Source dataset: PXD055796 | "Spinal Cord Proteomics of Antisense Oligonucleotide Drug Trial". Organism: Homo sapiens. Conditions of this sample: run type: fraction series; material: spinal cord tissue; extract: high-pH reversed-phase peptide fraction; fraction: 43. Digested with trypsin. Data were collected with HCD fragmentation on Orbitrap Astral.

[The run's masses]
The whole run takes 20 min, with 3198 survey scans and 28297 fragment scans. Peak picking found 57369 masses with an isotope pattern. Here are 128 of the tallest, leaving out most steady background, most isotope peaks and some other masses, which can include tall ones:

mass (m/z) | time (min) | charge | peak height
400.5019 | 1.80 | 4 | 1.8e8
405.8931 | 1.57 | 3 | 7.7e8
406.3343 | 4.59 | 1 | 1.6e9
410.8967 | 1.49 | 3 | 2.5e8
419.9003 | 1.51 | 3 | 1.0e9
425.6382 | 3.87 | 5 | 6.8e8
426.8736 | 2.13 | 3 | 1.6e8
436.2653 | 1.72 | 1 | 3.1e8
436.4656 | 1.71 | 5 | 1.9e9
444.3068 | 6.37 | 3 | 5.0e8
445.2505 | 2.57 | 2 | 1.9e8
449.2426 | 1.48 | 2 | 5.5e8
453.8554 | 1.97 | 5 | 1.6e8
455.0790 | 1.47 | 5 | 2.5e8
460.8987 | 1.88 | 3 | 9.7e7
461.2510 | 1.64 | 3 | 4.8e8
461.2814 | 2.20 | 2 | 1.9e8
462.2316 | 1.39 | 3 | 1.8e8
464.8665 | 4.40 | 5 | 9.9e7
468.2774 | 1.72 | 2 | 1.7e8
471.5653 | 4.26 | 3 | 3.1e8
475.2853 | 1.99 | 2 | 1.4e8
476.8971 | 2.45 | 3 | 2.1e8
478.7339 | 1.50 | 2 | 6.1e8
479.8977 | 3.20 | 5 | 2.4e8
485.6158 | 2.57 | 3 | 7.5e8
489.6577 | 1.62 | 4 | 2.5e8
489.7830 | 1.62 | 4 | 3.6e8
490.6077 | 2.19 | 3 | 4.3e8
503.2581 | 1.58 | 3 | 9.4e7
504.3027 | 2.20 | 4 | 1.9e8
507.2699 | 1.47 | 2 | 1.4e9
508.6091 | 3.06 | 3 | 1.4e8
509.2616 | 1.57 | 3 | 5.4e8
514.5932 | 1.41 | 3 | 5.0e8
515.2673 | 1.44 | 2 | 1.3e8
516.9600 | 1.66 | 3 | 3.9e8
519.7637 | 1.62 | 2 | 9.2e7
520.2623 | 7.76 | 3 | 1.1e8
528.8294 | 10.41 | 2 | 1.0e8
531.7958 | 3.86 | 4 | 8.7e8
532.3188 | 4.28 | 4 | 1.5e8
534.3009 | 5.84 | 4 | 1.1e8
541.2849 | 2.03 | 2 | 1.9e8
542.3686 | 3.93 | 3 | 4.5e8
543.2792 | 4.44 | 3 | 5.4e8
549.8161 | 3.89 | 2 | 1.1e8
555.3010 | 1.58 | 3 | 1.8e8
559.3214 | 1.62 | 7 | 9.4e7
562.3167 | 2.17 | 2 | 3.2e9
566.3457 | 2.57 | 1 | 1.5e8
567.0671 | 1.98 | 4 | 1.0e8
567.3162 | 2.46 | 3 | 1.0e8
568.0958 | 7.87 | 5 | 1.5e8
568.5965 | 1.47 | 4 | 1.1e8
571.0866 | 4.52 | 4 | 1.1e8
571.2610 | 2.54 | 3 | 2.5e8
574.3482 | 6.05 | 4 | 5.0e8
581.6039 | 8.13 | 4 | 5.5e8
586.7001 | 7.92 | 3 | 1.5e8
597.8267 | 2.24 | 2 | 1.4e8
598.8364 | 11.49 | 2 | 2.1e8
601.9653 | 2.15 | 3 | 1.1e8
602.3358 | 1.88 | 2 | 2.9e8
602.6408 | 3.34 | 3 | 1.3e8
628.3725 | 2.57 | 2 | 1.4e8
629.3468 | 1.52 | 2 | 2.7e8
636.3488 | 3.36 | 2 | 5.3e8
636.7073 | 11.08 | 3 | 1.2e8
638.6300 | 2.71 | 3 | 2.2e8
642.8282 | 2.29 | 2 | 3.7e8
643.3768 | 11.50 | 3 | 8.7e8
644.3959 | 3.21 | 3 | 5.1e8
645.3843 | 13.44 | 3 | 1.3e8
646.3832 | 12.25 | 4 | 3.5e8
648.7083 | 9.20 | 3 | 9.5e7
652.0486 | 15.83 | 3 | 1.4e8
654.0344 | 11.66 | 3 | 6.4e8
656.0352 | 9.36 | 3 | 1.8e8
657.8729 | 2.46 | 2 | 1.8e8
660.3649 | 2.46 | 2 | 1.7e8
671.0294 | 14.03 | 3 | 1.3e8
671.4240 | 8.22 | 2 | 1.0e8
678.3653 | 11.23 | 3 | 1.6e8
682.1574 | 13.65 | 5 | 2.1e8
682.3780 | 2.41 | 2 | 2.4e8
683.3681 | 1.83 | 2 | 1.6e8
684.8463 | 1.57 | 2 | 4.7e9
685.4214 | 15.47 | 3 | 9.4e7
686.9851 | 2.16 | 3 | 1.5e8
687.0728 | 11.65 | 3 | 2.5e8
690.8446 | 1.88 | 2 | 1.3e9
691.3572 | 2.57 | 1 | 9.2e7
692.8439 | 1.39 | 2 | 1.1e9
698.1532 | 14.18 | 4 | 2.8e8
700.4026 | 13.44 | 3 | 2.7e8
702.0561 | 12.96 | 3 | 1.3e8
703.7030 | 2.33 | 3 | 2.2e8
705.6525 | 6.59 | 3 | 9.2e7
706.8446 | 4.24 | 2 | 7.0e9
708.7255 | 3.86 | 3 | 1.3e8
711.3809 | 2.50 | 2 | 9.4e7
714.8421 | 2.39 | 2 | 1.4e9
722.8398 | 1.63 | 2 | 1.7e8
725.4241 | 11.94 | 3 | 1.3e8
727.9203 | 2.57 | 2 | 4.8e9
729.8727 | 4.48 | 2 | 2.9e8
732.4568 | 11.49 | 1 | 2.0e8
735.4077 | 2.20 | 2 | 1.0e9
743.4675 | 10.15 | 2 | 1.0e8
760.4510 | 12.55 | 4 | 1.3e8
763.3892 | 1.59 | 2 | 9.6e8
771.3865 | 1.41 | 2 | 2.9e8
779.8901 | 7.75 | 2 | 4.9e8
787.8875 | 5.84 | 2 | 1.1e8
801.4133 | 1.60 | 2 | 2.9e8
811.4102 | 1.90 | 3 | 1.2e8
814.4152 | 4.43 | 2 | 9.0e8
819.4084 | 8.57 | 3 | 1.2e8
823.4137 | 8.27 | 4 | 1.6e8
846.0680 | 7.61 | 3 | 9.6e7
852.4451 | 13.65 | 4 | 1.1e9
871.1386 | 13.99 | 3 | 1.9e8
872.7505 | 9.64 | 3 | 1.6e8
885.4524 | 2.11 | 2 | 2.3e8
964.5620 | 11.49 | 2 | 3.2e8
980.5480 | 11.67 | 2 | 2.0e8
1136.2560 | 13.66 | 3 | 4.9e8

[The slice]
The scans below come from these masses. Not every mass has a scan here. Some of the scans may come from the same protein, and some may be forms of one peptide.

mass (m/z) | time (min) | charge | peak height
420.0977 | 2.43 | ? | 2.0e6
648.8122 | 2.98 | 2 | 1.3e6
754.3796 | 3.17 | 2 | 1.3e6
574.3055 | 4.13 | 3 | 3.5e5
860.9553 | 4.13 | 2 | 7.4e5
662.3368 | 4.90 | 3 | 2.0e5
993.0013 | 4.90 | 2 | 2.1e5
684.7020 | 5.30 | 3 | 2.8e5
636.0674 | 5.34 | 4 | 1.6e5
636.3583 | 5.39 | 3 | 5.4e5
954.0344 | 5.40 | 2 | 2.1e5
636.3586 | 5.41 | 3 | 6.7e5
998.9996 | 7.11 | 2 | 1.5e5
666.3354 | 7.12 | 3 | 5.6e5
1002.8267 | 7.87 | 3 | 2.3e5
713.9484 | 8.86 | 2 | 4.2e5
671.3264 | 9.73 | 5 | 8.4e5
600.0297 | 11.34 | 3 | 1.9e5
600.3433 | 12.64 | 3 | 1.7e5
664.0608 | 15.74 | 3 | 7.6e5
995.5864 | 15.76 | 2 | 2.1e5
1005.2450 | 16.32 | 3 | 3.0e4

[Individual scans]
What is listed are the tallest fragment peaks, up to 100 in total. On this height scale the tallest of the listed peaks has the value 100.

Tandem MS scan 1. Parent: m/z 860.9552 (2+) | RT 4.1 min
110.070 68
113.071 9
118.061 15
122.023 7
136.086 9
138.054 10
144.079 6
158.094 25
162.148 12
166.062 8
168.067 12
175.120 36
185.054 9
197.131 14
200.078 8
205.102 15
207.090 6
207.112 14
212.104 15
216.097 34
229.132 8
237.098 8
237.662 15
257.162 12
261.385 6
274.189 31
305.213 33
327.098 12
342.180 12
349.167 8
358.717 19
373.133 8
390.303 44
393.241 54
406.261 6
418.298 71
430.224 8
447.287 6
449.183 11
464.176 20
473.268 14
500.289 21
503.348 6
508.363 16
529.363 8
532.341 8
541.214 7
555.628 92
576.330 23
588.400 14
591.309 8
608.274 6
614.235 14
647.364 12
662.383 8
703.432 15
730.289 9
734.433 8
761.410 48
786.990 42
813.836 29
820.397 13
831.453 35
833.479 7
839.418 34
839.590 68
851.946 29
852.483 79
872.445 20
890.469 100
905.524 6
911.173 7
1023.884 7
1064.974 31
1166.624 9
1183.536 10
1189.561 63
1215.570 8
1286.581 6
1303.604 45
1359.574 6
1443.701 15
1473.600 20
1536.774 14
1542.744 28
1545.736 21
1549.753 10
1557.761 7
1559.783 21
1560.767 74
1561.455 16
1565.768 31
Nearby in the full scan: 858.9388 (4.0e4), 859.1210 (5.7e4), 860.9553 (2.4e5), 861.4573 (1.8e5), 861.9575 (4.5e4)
Call: [TMTpro]-INPSDEAVSTEVR, probability 0.99
From: Microtubule-associated protein 1B (MAP1B, P46821)
Marked peaks: y8 890.47, b1 418.30, y11 1189.56, y7 761.41, y12 1303.60, a1 390.30, y1 175.12, b5 831.45, whole tag 305.21, y2 274.19, prec-H2O++ 851.95, y1-NH3 158.09, y8-H2O 872.45, y2-NH3 257.16, y5 591.31, b2 532.34, y12-NH3 1286.58

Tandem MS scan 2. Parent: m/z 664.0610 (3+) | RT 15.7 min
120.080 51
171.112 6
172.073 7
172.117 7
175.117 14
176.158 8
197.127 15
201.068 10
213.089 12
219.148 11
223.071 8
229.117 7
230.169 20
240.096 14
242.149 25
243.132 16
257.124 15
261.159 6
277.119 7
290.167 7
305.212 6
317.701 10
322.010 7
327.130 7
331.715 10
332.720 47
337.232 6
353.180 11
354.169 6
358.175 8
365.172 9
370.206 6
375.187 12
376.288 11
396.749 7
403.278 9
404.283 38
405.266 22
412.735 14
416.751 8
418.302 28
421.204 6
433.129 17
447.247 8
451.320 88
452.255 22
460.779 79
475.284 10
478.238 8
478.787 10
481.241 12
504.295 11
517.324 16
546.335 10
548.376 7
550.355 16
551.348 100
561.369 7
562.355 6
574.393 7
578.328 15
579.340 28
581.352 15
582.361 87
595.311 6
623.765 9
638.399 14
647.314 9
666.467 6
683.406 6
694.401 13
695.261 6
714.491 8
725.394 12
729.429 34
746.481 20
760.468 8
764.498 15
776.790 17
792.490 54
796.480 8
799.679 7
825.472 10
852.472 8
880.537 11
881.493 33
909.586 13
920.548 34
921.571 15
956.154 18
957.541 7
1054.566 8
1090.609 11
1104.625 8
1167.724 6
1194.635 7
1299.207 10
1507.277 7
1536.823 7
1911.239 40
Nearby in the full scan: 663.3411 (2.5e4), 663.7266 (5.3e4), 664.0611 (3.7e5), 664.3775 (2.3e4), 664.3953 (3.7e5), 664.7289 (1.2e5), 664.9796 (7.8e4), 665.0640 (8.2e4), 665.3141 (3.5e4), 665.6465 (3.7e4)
Call: [TMTpro]-VFLQQLEVFMK[TMTpro], probability 0.99
From: Betaine--homocysteine S-methyltransferase 1 (BHMT, Q93088)
Marked peaks: b2 551.35, y1 451.32, y2 582.36, b4 792.49, imm. F 120.08, b1 404.28, y3 729.43, b5 920.55, a4 764.50, a1 376.29, y5 957.54, whole tag 305.21, int(LQQ) 370.21

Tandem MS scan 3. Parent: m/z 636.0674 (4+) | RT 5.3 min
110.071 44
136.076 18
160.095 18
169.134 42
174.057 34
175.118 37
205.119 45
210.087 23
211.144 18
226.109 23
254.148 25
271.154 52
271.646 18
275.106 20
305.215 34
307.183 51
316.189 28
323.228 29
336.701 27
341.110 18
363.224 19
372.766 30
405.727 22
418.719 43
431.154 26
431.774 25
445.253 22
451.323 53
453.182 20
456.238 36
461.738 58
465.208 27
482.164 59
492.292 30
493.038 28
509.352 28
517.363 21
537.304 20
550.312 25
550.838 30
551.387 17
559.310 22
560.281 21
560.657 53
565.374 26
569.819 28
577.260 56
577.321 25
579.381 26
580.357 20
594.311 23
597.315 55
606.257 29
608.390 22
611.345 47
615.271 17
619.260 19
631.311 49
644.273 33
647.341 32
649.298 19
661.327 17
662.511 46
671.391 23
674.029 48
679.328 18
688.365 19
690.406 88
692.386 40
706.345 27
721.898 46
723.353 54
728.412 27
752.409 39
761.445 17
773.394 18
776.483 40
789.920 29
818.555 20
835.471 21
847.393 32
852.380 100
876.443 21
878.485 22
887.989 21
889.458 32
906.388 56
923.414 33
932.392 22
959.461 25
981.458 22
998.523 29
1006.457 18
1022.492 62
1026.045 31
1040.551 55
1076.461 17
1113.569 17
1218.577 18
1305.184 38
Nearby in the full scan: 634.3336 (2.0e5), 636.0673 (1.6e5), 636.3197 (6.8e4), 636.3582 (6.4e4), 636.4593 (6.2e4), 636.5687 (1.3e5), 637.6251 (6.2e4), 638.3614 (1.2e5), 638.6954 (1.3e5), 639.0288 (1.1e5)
Call: [TMTpro]-NASLASSNNDLQVAEEQYQR, probability 0.99
From: Golgin subfamily A member 3 (GOLGA3, Q08378)
Marked peaks: y6 852.38, b4 690.41, y8 1022.49, y7-NH3 906.39, y5 723.35, y1 175.12, whole tag 305.22, y7 923.41, y14++ 847.39, b3 577.32, y4 594.31, b3-H2O 559.31, imm. Y 136.08, b5 761.45

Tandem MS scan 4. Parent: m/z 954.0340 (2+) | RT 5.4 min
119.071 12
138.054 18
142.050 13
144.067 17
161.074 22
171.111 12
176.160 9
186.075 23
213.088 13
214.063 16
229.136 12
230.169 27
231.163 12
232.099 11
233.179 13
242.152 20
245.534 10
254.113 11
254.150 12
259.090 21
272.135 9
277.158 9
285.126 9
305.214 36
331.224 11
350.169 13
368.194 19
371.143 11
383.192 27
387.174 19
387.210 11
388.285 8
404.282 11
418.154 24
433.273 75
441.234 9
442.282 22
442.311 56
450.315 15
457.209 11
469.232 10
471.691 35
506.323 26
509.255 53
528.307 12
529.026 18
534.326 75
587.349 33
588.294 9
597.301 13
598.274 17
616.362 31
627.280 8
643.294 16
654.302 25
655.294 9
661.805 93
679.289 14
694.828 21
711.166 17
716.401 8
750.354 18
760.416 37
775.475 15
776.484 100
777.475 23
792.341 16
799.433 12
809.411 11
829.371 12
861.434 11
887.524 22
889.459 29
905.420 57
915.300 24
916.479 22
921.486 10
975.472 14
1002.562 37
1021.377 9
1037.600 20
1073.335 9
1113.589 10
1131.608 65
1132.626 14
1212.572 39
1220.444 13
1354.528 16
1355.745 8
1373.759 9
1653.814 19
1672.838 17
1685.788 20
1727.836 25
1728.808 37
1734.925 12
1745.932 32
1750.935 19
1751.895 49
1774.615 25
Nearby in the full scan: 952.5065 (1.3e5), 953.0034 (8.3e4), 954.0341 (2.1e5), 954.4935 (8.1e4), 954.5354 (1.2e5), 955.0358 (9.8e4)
Call: [TMTpro]-QTPEELEPVEK[TMTpro], probability 0.98
From: Microtubule-associated protein 1B (MAP1B, P46821)
Marked peaks: y4 776.48, b1 433.27, b2 534.33, b7 1131.61, b4 760.42, b6 1002.56, whole tag 305.21, b5 889.46, a2 506.32, y5-H2O 887.52, int(PEELE) 598.27, b7-H2O 1113.59, int(PEEL) 469.23, y9 1373.76, y9-H2O 1355.75

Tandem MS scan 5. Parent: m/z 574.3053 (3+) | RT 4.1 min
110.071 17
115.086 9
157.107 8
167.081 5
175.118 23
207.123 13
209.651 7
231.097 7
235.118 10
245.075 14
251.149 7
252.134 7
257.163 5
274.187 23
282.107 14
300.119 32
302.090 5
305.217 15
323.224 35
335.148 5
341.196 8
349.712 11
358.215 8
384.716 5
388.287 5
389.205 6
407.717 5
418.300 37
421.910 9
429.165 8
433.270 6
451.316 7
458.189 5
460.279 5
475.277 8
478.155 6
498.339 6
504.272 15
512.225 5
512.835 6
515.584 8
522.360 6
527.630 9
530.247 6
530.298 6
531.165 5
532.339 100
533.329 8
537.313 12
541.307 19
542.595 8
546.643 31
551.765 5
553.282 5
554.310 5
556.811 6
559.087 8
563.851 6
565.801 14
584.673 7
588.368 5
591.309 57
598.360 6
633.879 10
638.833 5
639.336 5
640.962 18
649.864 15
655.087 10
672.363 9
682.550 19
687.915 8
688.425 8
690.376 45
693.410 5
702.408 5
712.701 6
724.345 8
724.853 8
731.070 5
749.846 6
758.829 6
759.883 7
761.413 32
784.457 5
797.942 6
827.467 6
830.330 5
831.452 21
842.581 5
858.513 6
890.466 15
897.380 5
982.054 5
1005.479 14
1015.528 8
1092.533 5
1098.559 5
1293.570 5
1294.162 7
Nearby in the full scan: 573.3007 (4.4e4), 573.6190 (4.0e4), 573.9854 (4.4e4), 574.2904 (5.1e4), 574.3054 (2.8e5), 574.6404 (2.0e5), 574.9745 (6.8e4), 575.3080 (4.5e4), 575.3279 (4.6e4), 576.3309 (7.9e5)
Same neutral mass as scan 1, in a different charge state and at about the same time. Recurring here: that scan's b1, b2, b5, y1, y2, y5 and y7.
Call: [TMTpro]-INPSDEAVSTEVR, probability 0.99
From: Microtubule-associated protein 1B (MAP1B, P46821)
Marked peaks: b2 532.34, y5 591.31, y6 690.38, b1 418.30, y7 761.41, int(PSD) 300.12, y2 274.19, y1 175.12, b5 831.45, y4 504.27, int(PSD-H2O) 282.11, y9 1005.48, y6-H2O 672.36, y1-H2O 157.11, y2-NH3 257.16

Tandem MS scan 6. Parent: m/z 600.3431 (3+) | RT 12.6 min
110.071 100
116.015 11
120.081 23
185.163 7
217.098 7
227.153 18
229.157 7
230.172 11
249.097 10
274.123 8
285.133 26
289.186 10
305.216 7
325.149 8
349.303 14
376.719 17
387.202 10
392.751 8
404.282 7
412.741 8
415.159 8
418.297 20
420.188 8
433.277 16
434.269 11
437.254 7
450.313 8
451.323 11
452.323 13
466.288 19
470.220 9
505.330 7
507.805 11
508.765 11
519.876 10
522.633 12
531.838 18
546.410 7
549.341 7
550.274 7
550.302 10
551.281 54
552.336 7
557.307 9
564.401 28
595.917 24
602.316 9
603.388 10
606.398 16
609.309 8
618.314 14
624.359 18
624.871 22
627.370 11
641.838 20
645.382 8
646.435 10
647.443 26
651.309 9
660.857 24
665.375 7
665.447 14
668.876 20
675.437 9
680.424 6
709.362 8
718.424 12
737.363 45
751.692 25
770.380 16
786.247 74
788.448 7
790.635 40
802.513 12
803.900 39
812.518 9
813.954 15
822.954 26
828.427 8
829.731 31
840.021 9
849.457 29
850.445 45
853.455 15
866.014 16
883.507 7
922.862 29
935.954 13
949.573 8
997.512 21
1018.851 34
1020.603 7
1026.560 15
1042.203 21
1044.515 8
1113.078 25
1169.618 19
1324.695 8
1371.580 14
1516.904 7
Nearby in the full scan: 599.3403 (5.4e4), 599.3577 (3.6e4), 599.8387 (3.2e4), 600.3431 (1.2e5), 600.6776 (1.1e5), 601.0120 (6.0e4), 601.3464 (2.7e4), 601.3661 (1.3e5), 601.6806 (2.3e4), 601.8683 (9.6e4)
Call: [TMTpro]-MDWIFHTIK[TMTpro], probability 0.99
From: Phosphatidylinositol 4,5-bisphosphate 3-kinase catalytic subunit alpha isoform (PIK3CA, P42336)
Marked peaks: imm. H 110.07, b2 551.28, b4 850.45, b3 737.36, y2 564.40, y3-H2O 647.44, imm. F 120.08, y7++ 624.87, b5 997.51, y5-H2O++ 466.29, y6++ 531.84, b7++ 618.31, y3 665.45, y4 802.51, y1 451.32, b7-H2O++ 609.31, y4-H2O++ 392.75, a3 709.36, y5 949.57, whole tag 305.22

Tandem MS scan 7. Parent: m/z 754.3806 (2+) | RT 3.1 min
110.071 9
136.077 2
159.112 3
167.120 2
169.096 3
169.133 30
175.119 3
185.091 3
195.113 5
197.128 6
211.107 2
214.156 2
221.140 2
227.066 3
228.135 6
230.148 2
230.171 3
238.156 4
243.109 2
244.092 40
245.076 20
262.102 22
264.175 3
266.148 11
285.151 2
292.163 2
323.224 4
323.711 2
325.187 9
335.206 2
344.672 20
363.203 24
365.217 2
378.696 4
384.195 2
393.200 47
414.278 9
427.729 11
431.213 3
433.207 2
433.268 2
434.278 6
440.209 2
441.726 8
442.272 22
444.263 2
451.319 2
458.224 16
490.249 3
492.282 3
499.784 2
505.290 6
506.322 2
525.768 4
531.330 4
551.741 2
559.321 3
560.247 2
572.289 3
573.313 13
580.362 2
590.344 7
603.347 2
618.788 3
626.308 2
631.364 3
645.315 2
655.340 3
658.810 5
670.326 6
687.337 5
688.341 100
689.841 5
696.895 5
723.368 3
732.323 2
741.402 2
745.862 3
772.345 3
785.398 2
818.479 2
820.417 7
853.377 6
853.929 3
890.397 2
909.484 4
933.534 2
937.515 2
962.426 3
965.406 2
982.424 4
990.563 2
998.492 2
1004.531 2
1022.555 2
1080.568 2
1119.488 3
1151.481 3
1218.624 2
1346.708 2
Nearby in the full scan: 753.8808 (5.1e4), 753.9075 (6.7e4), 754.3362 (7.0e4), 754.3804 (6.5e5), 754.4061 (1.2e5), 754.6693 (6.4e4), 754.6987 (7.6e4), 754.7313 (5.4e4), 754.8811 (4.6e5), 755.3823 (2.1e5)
Call: [TMTpro]-HMDPPPAPVQD, probability 0.99
From: Microtubule-associated protein 1B (MAP1B, P46821)
Marked peaks: b3 688.34, y2-H2O 244.09, int(PV-CO) 169.13, int(PPPA) 363.20, b1 442.27, y2 262.10, y2-NH3 245.08, y4 458.22, b2 573.31, int(PPA) 266.15, imm. H 110.07, int(PVQ) 325.19, a1 414.28, b5++ 441.73, y8 820.42, int(PV) 197.13, int(VQ) 228.14, b3-H2O 670.33, int(PP) 195.11, b7++ 525.77, prec-NH3++ 745.86, y7 723.37, int(PPPAPV) 559.32, int(PA) 169.10, b6++ 490.25, b4 785.40, y4-H2O 440.21, y6 626.31, int(PPP) 292.16, int(PAPV) 365.22

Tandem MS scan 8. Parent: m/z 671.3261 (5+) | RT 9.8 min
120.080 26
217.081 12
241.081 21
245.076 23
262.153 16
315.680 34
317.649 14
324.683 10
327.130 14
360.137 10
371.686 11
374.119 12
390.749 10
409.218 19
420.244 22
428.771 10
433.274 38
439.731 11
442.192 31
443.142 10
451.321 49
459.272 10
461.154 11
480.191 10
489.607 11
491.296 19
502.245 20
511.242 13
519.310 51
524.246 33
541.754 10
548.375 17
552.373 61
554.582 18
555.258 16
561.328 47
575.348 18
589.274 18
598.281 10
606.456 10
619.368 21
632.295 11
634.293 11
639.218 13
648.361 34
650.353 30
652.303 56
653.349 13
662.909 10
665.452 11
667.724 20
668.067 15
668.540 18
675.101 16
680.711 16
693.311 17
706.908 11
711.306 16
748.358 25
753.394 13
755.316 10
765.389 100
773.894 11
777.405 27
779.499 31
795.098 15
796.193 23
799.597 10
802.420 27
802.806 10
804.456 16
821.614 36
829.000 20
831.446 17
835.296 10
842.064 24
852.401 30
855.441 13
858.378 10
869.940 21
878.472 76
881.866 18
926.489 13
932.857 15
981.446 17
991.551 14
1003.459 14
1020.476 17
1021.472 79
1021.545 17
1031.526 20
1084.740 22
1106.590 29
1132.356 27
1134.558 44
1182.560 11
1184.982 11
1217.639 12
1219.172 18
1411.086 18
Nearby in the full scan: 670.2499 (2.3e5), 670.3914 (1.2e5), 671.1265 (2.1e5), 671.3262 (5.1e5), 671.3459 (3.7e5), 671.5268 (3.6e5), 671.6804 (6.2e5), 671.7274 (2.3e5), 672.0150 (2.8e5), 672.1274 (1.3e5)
Call: [TMTpro]-DVMSDETNNEETESPSQEFVNITK[TMTpro] with an M+1 precursor, probability 0.90
From: Microtubule-associated protein 1B (MAP1B, P46821)
Marked peaks: y2 552.37, b2 519.31, y1 451.32, y4 779.50, b5 852.40, b3 650.35, imm. F 120.08, b1 420.24, prec-NH3^5 667.72, b6 981.45, y3 665.45

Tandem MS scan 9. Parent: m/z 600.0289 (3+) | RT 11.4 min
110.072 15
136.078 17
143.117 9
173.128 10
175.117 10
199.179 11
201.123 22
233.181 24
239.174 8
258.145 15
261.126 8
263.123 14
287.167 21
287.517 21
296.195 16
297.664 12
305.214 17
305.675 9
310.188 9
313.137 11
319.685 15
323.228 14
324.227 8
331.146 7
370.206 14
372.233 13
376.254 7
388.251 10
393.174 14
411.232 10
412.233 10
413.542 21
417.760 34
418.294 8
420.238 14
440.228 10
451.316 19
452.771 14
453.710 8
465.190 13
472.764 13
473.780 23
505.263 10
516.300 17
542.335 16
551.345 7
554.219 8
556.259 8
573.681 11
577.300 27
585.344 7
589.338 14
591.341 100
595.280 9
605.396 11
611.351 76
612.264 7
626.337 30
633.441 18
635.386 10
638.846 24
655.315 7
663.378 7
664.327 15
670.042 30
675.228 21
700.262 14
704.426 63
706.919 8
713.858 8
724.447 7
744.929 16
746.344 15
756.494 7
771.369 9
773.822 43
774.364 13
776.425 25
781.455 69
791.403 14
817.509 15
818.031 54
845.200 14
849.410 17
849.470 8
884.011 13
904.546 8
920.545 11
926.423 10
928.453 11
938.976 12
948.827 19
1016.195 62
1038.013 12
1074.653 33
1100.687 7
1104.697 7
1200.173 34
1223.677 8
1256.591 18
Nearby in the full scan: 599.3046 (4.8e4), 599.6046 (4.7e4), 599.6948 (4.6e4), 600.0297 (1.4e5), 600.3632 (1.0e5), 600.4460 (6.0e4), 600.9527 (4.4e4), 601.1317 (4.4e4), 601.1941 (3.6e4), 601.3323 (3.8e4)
Call: [TMTpro]-AASGLLSIGLC[Carbamidomethyl]K[TMTpro], probability 0.99
From: Isoform 2 of Medium-chain acyl-CoA ligase ACSF2, mitochondrial (ACSF2, Q96CM8-2) (or a close relative)
Marked peaks: b4 591.34, y2 611.35, y4 781.46, b5 704.43, b9 1074.65, y1 451.32, whole tag 305.21, b3-H2O 516.30, int(SGL) 258.15, b6 817.51, y2-NH3++ 297.66, b7 904.55, int(GLC[Carbamidomethyl]) 331.15, b1 376.25, y3 724.45

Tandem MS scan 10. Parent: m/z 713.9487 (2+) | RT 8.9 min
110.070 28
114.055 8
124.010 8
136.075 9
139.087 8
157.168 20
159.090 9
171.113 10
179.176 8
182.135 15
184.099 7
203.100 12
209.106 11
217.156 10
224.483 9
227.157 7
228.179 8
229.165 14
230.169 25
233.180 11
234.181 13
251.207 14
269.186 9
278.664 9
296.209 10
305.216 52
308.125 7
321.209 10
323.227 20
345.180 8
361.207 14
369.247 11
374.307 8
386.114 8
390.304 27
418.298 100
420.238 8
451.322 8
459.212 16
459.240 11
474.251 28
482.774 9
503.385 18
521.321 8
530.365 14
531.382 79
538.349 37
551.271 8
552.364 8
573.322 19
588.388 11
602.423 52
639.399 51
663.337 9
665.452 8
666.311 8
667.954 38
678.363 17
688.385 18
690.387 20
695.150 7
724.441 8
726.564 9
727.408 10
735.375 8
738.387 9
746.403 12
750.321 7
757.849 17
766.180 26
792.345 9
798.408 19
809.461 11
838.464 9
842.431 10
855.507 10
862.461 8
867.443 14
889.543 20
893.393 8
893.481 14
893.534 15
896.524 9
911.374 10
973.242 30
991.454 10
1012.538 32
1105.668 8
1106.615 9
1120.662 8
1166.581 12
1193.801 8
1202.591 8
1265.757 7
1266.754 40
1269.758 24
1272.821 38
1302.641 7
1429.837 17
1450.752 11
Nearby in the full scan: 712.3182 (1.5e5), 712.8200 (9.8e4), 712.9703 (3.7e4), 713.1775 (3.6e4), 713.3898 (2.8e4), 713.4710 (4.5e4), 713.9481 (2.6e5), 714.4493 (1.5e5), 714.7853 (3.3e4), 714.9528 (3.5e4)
Call: [TMTpro]-IIAWTSK[TMTpro], probability 0.55
From: SLAM family member 5 (CD84, Q9UIB8), if the peptide is right
Marked peaks: b1 418.30, b2 531.38, b3 602.42, whole tag 305.22, y3 639.40, y2 538.35, a1 390.30, b5 889.54, a2 503.39, imm. W 159.09, y5 896.52, y1 451.32, y2-NH3 521.32

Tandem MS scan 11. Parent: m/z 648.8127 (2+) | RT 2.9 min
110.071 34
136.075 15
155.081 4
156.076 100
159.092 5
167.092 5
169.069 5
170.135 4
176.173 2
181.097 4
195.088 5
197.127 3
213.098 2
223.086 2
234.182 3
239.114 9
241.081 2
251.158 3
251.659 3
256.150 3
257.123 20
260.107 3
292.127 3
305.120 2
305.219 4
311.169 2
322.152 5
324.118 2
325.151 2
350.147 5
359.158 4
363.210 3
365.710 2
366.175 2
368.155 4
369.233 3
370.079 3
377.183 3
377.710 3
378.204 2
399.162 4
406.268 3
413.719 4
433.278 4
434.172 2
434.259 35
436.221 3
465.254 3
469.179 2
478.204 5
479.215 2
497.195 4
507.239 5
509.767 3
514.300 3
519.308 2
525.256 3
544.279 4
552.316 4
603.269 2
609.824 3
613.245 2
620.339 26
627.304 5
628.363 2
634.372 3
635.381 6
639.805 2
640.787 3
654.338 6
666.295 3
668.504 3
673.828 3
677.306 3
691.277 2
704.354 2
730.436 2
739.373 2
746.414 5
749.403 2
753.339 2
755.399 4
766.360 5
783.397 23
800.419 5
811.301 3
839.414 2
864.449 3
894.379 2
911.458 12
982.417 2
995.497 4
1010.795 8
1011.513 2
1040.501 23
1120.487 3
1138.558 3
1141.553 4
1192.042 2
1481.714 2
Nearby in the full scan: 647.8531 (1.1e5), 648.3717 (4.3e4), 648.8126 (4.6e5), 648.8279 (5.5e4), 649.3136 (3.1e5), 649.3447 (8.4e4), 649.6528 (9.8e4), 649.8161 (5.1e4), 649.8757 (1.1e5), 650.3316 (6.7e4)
Call: [TMTpro]-EWYQETH, probability 0.98
From: Microtubule-associated protein 1B (MAP1B, P46821)
Marked peaks: y1 156.08, b1 434.26, imm. H 110.07, b2 620.34, b5 1040.50, b3 783.40, y2 257.12, imm. Y 136.08, b4 911.46, y2-H2O 239.11, int(WY) 350.15, imm. W 159.09, y3-H2O 368.16, a3 755.40, b6 1141.55, int(QET) 359.16, y4-NH3 497.20, a1 406.27, int(YQ) 292.13, prec-H2O++ 639.81

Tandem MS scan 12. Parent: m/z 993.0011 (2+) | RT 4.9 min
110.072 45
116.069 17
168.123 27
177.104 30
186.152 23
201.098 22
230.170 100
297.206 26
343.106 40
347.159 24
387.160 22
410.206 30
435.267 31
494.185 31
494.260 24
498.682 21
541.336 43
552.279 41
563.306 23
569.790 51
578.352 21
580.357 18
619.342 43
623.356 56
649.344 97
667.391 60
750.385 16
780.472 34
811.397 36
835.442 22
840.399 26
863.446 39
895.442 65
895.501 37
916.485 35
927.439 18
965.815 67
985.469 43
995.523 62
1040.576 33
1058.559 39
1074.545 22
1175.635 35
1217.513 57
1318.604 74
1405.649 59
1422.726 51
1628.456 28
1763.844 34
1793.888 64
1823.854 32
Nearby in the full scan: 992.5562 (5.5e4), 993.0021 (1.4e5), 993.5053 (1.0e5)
Call: [TMTpro]-EEGGYSYDISEK[TMTpro], probability 0.99
From: Microtubule-associated protein 1B (MAP1B, P46821)
Marked peaks: b9 1318.60, y3 667.39, b10 1405.65, y10 1422.73, y6 1058.56, y5 895.50, y4 780.47, b5 840.40, b2 563.31, y2 580.36, b6 927.44

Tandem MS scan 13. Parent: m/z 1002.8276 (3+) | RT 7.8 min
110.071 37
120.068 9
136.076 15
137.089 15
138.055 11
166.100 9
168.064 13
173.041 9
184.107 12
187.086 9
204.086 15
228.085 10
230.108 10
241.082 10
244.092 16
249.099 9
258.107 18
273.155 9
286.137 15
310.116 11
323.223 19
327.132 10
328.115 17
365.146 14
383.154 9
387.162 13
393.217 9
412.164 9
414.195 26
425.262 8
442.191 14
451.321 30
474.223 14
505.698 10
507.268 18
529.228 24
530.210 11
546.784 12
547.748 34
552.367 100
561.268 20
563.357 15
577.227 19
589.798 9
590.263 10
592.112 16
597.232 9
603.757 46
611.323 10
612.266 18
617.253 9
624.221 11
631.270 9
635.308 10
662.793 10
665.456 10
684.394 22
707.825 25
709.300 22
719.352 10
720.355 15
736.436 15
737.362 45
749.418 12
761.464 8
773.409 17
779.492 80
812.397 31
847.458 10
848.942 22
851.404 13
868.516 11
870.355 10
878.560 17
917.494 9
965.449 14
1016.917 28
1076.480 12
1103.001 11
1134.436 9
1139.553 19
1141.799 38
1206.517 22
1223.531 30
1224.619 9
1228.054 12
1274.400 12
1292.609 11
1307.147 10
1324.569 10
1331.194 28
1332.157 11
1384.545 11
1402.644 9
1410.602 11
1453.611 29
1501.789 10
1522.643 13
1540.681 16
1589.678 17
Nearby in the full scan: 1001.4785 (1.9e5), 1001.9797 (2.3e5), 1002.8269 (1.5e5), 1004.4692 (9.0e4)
Call: [TMTpro]-SDETNNEETESPSQEFVNITK[TMTpro], probability 0.99
From: Microtubule-associated protein 1B (MAP1B, P46821)
Marked peaks: y2 552.37, y4 779.49, b4 737.36, y1 451.32, b8 1223.53, b10 1453.61, b8-NH3 1206.52, b2 507.27, y5 878.56, b6 965.45, int(PSQE) 442.19, b5 851.40, b11-H2O 1522.64, b7-H2O 1076.48, b4-H2O 719.35, b9 1324.57, y3 665.46

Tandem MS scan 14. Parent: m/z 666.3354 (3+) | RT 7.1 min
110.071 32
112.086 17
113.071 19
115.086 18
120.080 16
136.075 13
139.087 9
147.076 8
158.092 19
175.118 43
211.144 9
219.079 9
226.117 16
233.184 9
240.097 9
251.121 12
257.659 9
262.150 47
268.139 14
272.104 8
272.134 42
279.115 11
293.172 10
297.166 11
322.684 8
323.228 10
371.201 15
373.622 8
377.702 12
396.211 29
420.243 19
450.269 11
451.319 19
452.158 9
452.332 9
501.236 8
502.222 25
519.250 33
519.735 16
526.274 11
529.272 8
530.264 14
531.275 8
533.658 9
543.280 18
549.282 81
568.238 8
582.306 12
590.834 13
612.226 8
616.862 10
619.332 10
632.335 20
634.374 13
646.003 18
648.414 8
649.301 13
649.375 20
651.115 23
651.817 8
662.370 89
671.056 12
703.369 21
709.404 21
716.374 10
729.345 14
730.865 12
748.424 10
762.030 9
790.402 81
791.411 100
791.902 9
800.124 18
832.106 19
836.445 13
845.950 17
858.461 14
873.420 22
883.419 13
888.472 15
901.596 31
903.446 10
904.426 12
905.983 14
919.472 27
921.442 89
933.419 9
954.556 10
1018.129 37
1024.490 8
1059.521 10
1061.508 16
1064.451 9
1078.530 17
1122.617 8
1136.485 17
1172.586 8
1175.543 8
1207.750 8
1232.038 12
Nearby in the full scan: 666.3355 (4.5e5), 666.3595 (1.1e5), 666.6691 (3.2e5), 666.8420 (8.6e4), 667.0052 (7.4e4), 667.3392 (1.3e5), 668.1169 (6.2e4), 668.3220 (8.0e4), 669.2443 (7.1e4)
Call: [TMTpro]-DELEQ[Deamidated]RMSALQESR, probability 0.85
From: Dystrobrevin alpha (DTNA, Q9Y4J8) (or a close relative)
Marked peaks: b4 791.41, b3 662.37, y8 921.44, b2 549.28, y7 790.40, y2 262.15, y1 175.12, y4 519.25, y4-NH3 502.22, y6 703.37, y5 632.34, y1-NH3 158.09, b1 420.24, imm. R-NH3 112.09, b6-NH3++ 530.26, a3 634.37, y4-H2O++ 251.12, b10-H2O++ 730.87, b6-NH3 1059.52, int(MS) 219.08, y4-H2O 501.24, b2-H2O 531.28

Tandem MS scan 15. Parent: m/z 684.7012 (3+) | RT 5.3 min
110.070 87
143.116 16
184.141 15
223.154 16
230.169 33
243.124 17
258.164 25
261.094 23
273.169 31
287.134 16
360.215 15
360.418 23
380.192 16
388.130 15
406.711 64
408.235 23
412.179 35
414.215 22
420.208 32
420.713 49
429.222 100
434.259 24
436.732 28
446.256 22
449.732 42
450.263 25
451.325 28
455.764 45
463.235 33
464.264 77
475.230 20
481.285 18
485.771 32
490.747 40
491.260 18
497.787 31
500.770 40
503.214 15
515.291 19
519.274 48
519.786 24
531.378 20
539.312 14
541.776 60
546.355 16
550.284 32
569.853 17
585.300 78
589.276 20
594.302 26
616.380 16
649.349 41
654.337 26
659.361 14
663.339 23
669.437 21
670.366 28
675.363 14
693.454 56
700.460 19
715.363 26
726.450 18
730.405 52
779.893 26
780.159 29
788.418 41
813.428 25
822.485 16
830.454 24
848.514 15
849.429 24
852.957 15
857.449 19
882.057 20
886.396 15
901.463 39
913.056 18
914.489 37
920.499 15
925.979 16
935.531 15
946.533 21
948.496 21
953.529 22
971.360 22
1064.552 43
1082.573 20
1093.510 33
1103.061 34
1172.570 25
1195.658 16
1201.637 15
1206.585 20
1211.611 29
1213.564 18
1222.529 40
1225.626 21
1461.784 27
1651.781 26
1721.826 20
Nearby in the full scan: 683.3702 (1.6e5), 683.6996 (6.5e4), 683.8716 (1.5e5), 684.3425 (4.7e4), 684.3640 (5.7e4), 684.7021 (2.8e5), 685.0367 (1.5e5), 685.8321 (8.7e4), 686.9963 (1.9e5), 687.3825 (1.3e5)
Call: [TMTpro]-ER[Deamidated]EHLEMELEK[TMTpro], probability 0.80
From: Kinectin (KTN1, Q86UP2), if the peptide is right
Marked peaks: b4++ 429.22, imm. H 110.07, b6-NH3++ 541.78, y3 693.45, b4-NH3++ 420.71, y6-H2O 1064.55, b5++ 485.77, b6++ 550.28, y1 451.33, y9 1461.78, b1 434.26, y5 953.53, y6 1082.57, b4 857.45, b7-NH3 1213.56, y7 1195.66, int(EHL) 380.19, y4 822.49, y5-H2O 935.53

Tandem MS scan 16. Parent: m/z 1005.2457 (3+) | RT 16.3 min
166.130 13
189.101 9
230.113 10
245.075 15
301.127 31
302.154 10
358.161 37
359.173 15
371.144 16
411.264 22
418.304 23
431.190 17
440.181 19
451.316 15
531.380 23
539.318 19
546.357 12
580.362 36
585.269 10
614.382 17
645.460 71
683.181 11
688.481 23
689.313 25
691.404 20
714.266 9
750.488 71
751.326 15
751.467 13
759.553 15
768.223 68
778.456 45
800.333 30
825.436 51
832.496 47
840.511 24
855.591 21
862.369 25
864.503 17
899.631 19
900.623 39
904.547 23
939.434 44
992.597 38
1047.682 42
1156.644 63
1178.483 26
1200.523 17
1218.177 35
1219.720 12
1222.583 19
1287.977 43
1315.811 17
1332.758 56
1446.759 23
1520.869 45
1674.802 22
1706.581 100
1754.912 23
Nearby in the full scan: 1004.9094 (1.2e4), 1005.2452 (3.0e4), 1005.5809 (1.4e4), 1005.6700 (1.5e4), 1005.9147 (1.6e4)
Call: [TMTpro]-IIR[Deamidated]VLFPGNSTQYNILEGLEK[TMTpro], probability 0.90
From: Microtubule-associated protein 1B (MAP1B, P46821)
Marked peaks: b6 1047.68, b5 900.62, y6 992.60, y2 580.36, b1 418.30, b2 531.38, b3 688.48, b9 1315.81, y1 451.32, y8 1219.72

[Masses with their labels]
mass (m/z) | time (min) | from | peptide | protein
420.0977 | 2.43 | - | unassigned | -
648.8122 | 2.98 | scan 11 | [TMTpro]-EWYQETH | MAP1B
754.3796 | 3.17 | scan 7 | [TMTpro]-HMDPPPAPVQD | MAP1B
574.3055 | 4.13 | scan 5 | [TMTpro]-INPSDEAVSTEVR | MAP1B
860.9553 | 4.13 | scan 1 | [TMTpro]-INPSDEAVSTEVR | MAP1B
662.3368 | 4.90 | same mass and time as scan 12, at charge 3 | [TMTpro]-EEGGYSYDISEK[TMTpro] | MAP1B
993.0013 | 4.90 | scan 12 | [TMTpro]-EEGGYSYDISEK[TMTpro] | MAP1B
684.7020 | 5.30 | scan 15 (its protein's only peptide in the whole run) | [TMTpro]-ER[Deamidated]EHLEMELEK[TMTpro] (uncertain) | KTN1, if the peptide is right (rests on one peptide)
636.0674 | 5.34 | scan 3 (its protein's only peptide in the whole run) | [TMTpro]-NASLASSNNDLQVAEEQYQR | GOLGA3 (rests on one peptide)
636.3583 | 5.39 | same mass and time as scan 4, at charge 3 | [TMTpro]-QTPEELEPVEK[TMTpro] | MAP1B
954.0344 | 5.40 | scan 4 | [TMTpro]-QTPEELEPVEK[TMTpro] | MAP1B
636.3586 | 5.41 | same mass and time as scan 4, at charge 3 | [TMTpro]-QTPEELEPVEK[TMTpro] | MAP1B
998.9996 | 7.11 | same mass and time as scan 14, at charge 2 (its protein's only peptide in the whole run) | [TMTpro]-DELEQ[Deamidated]RMSALQESR | DTNA (or a close relative) (rests on one peptide)
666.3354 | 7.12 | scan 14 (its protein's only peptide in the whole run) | [TMTpro]-DELEQ[Deamidated]RMSALQESR | DTNA (or a close relative) (rests on one peptide)
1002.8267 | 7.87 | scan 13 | [TMTpro]-SDETNNEETESPSQEFVNITK[TMTpro] | MAP1B
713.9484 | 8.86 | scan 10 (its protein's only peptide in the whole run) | [TMTpro]-IIAWTSK[TMTpro] (uncertain) | CD84, if the peptide is right (rests on one peptide)
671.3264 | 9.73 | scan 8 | [TMTpro]-DVMSDETNNEETESPSQEFVNITK[TMTpro] with an M+1 precursor | MAP1B
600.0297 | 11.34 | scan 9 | [TMTpro]-AASGLLSIGLC[Carbamidomethyl]K[TMTpro] | ACSF2 (or a close relative)
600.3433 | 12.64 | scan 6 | [TMTpro]-MDWIFHTIK[TMTpro] | PIK3CA
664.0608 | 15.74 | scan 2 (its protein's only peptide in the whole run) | [TMTpro]-VFLQQLEVFMK[TMTpro] | BHMT (rests on one peptide)
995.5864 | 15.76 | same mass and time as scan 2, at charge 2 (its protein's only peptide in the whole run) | [TMTpro]-VFLQQLEVFMK[TMTpro] | BHMT (rests on one peptide)
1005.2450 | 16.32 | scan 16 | [TMTpro]-IIR[Deamidated]VLFPGNSTQYNILEGLEK[TMTpro] | MAP1B

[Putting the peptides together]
- Scans 1, 4, 5, 7, 8, 11, 12, 13 and 16: 8 peptides of Microtubule-associated protein 1B (MAP1B, P46821). These scans cover residues 113-125, 484-504, 907-917, 1141-1164, 1951-1962, 2197-2207 and 2431-2437 of its 2468 residues.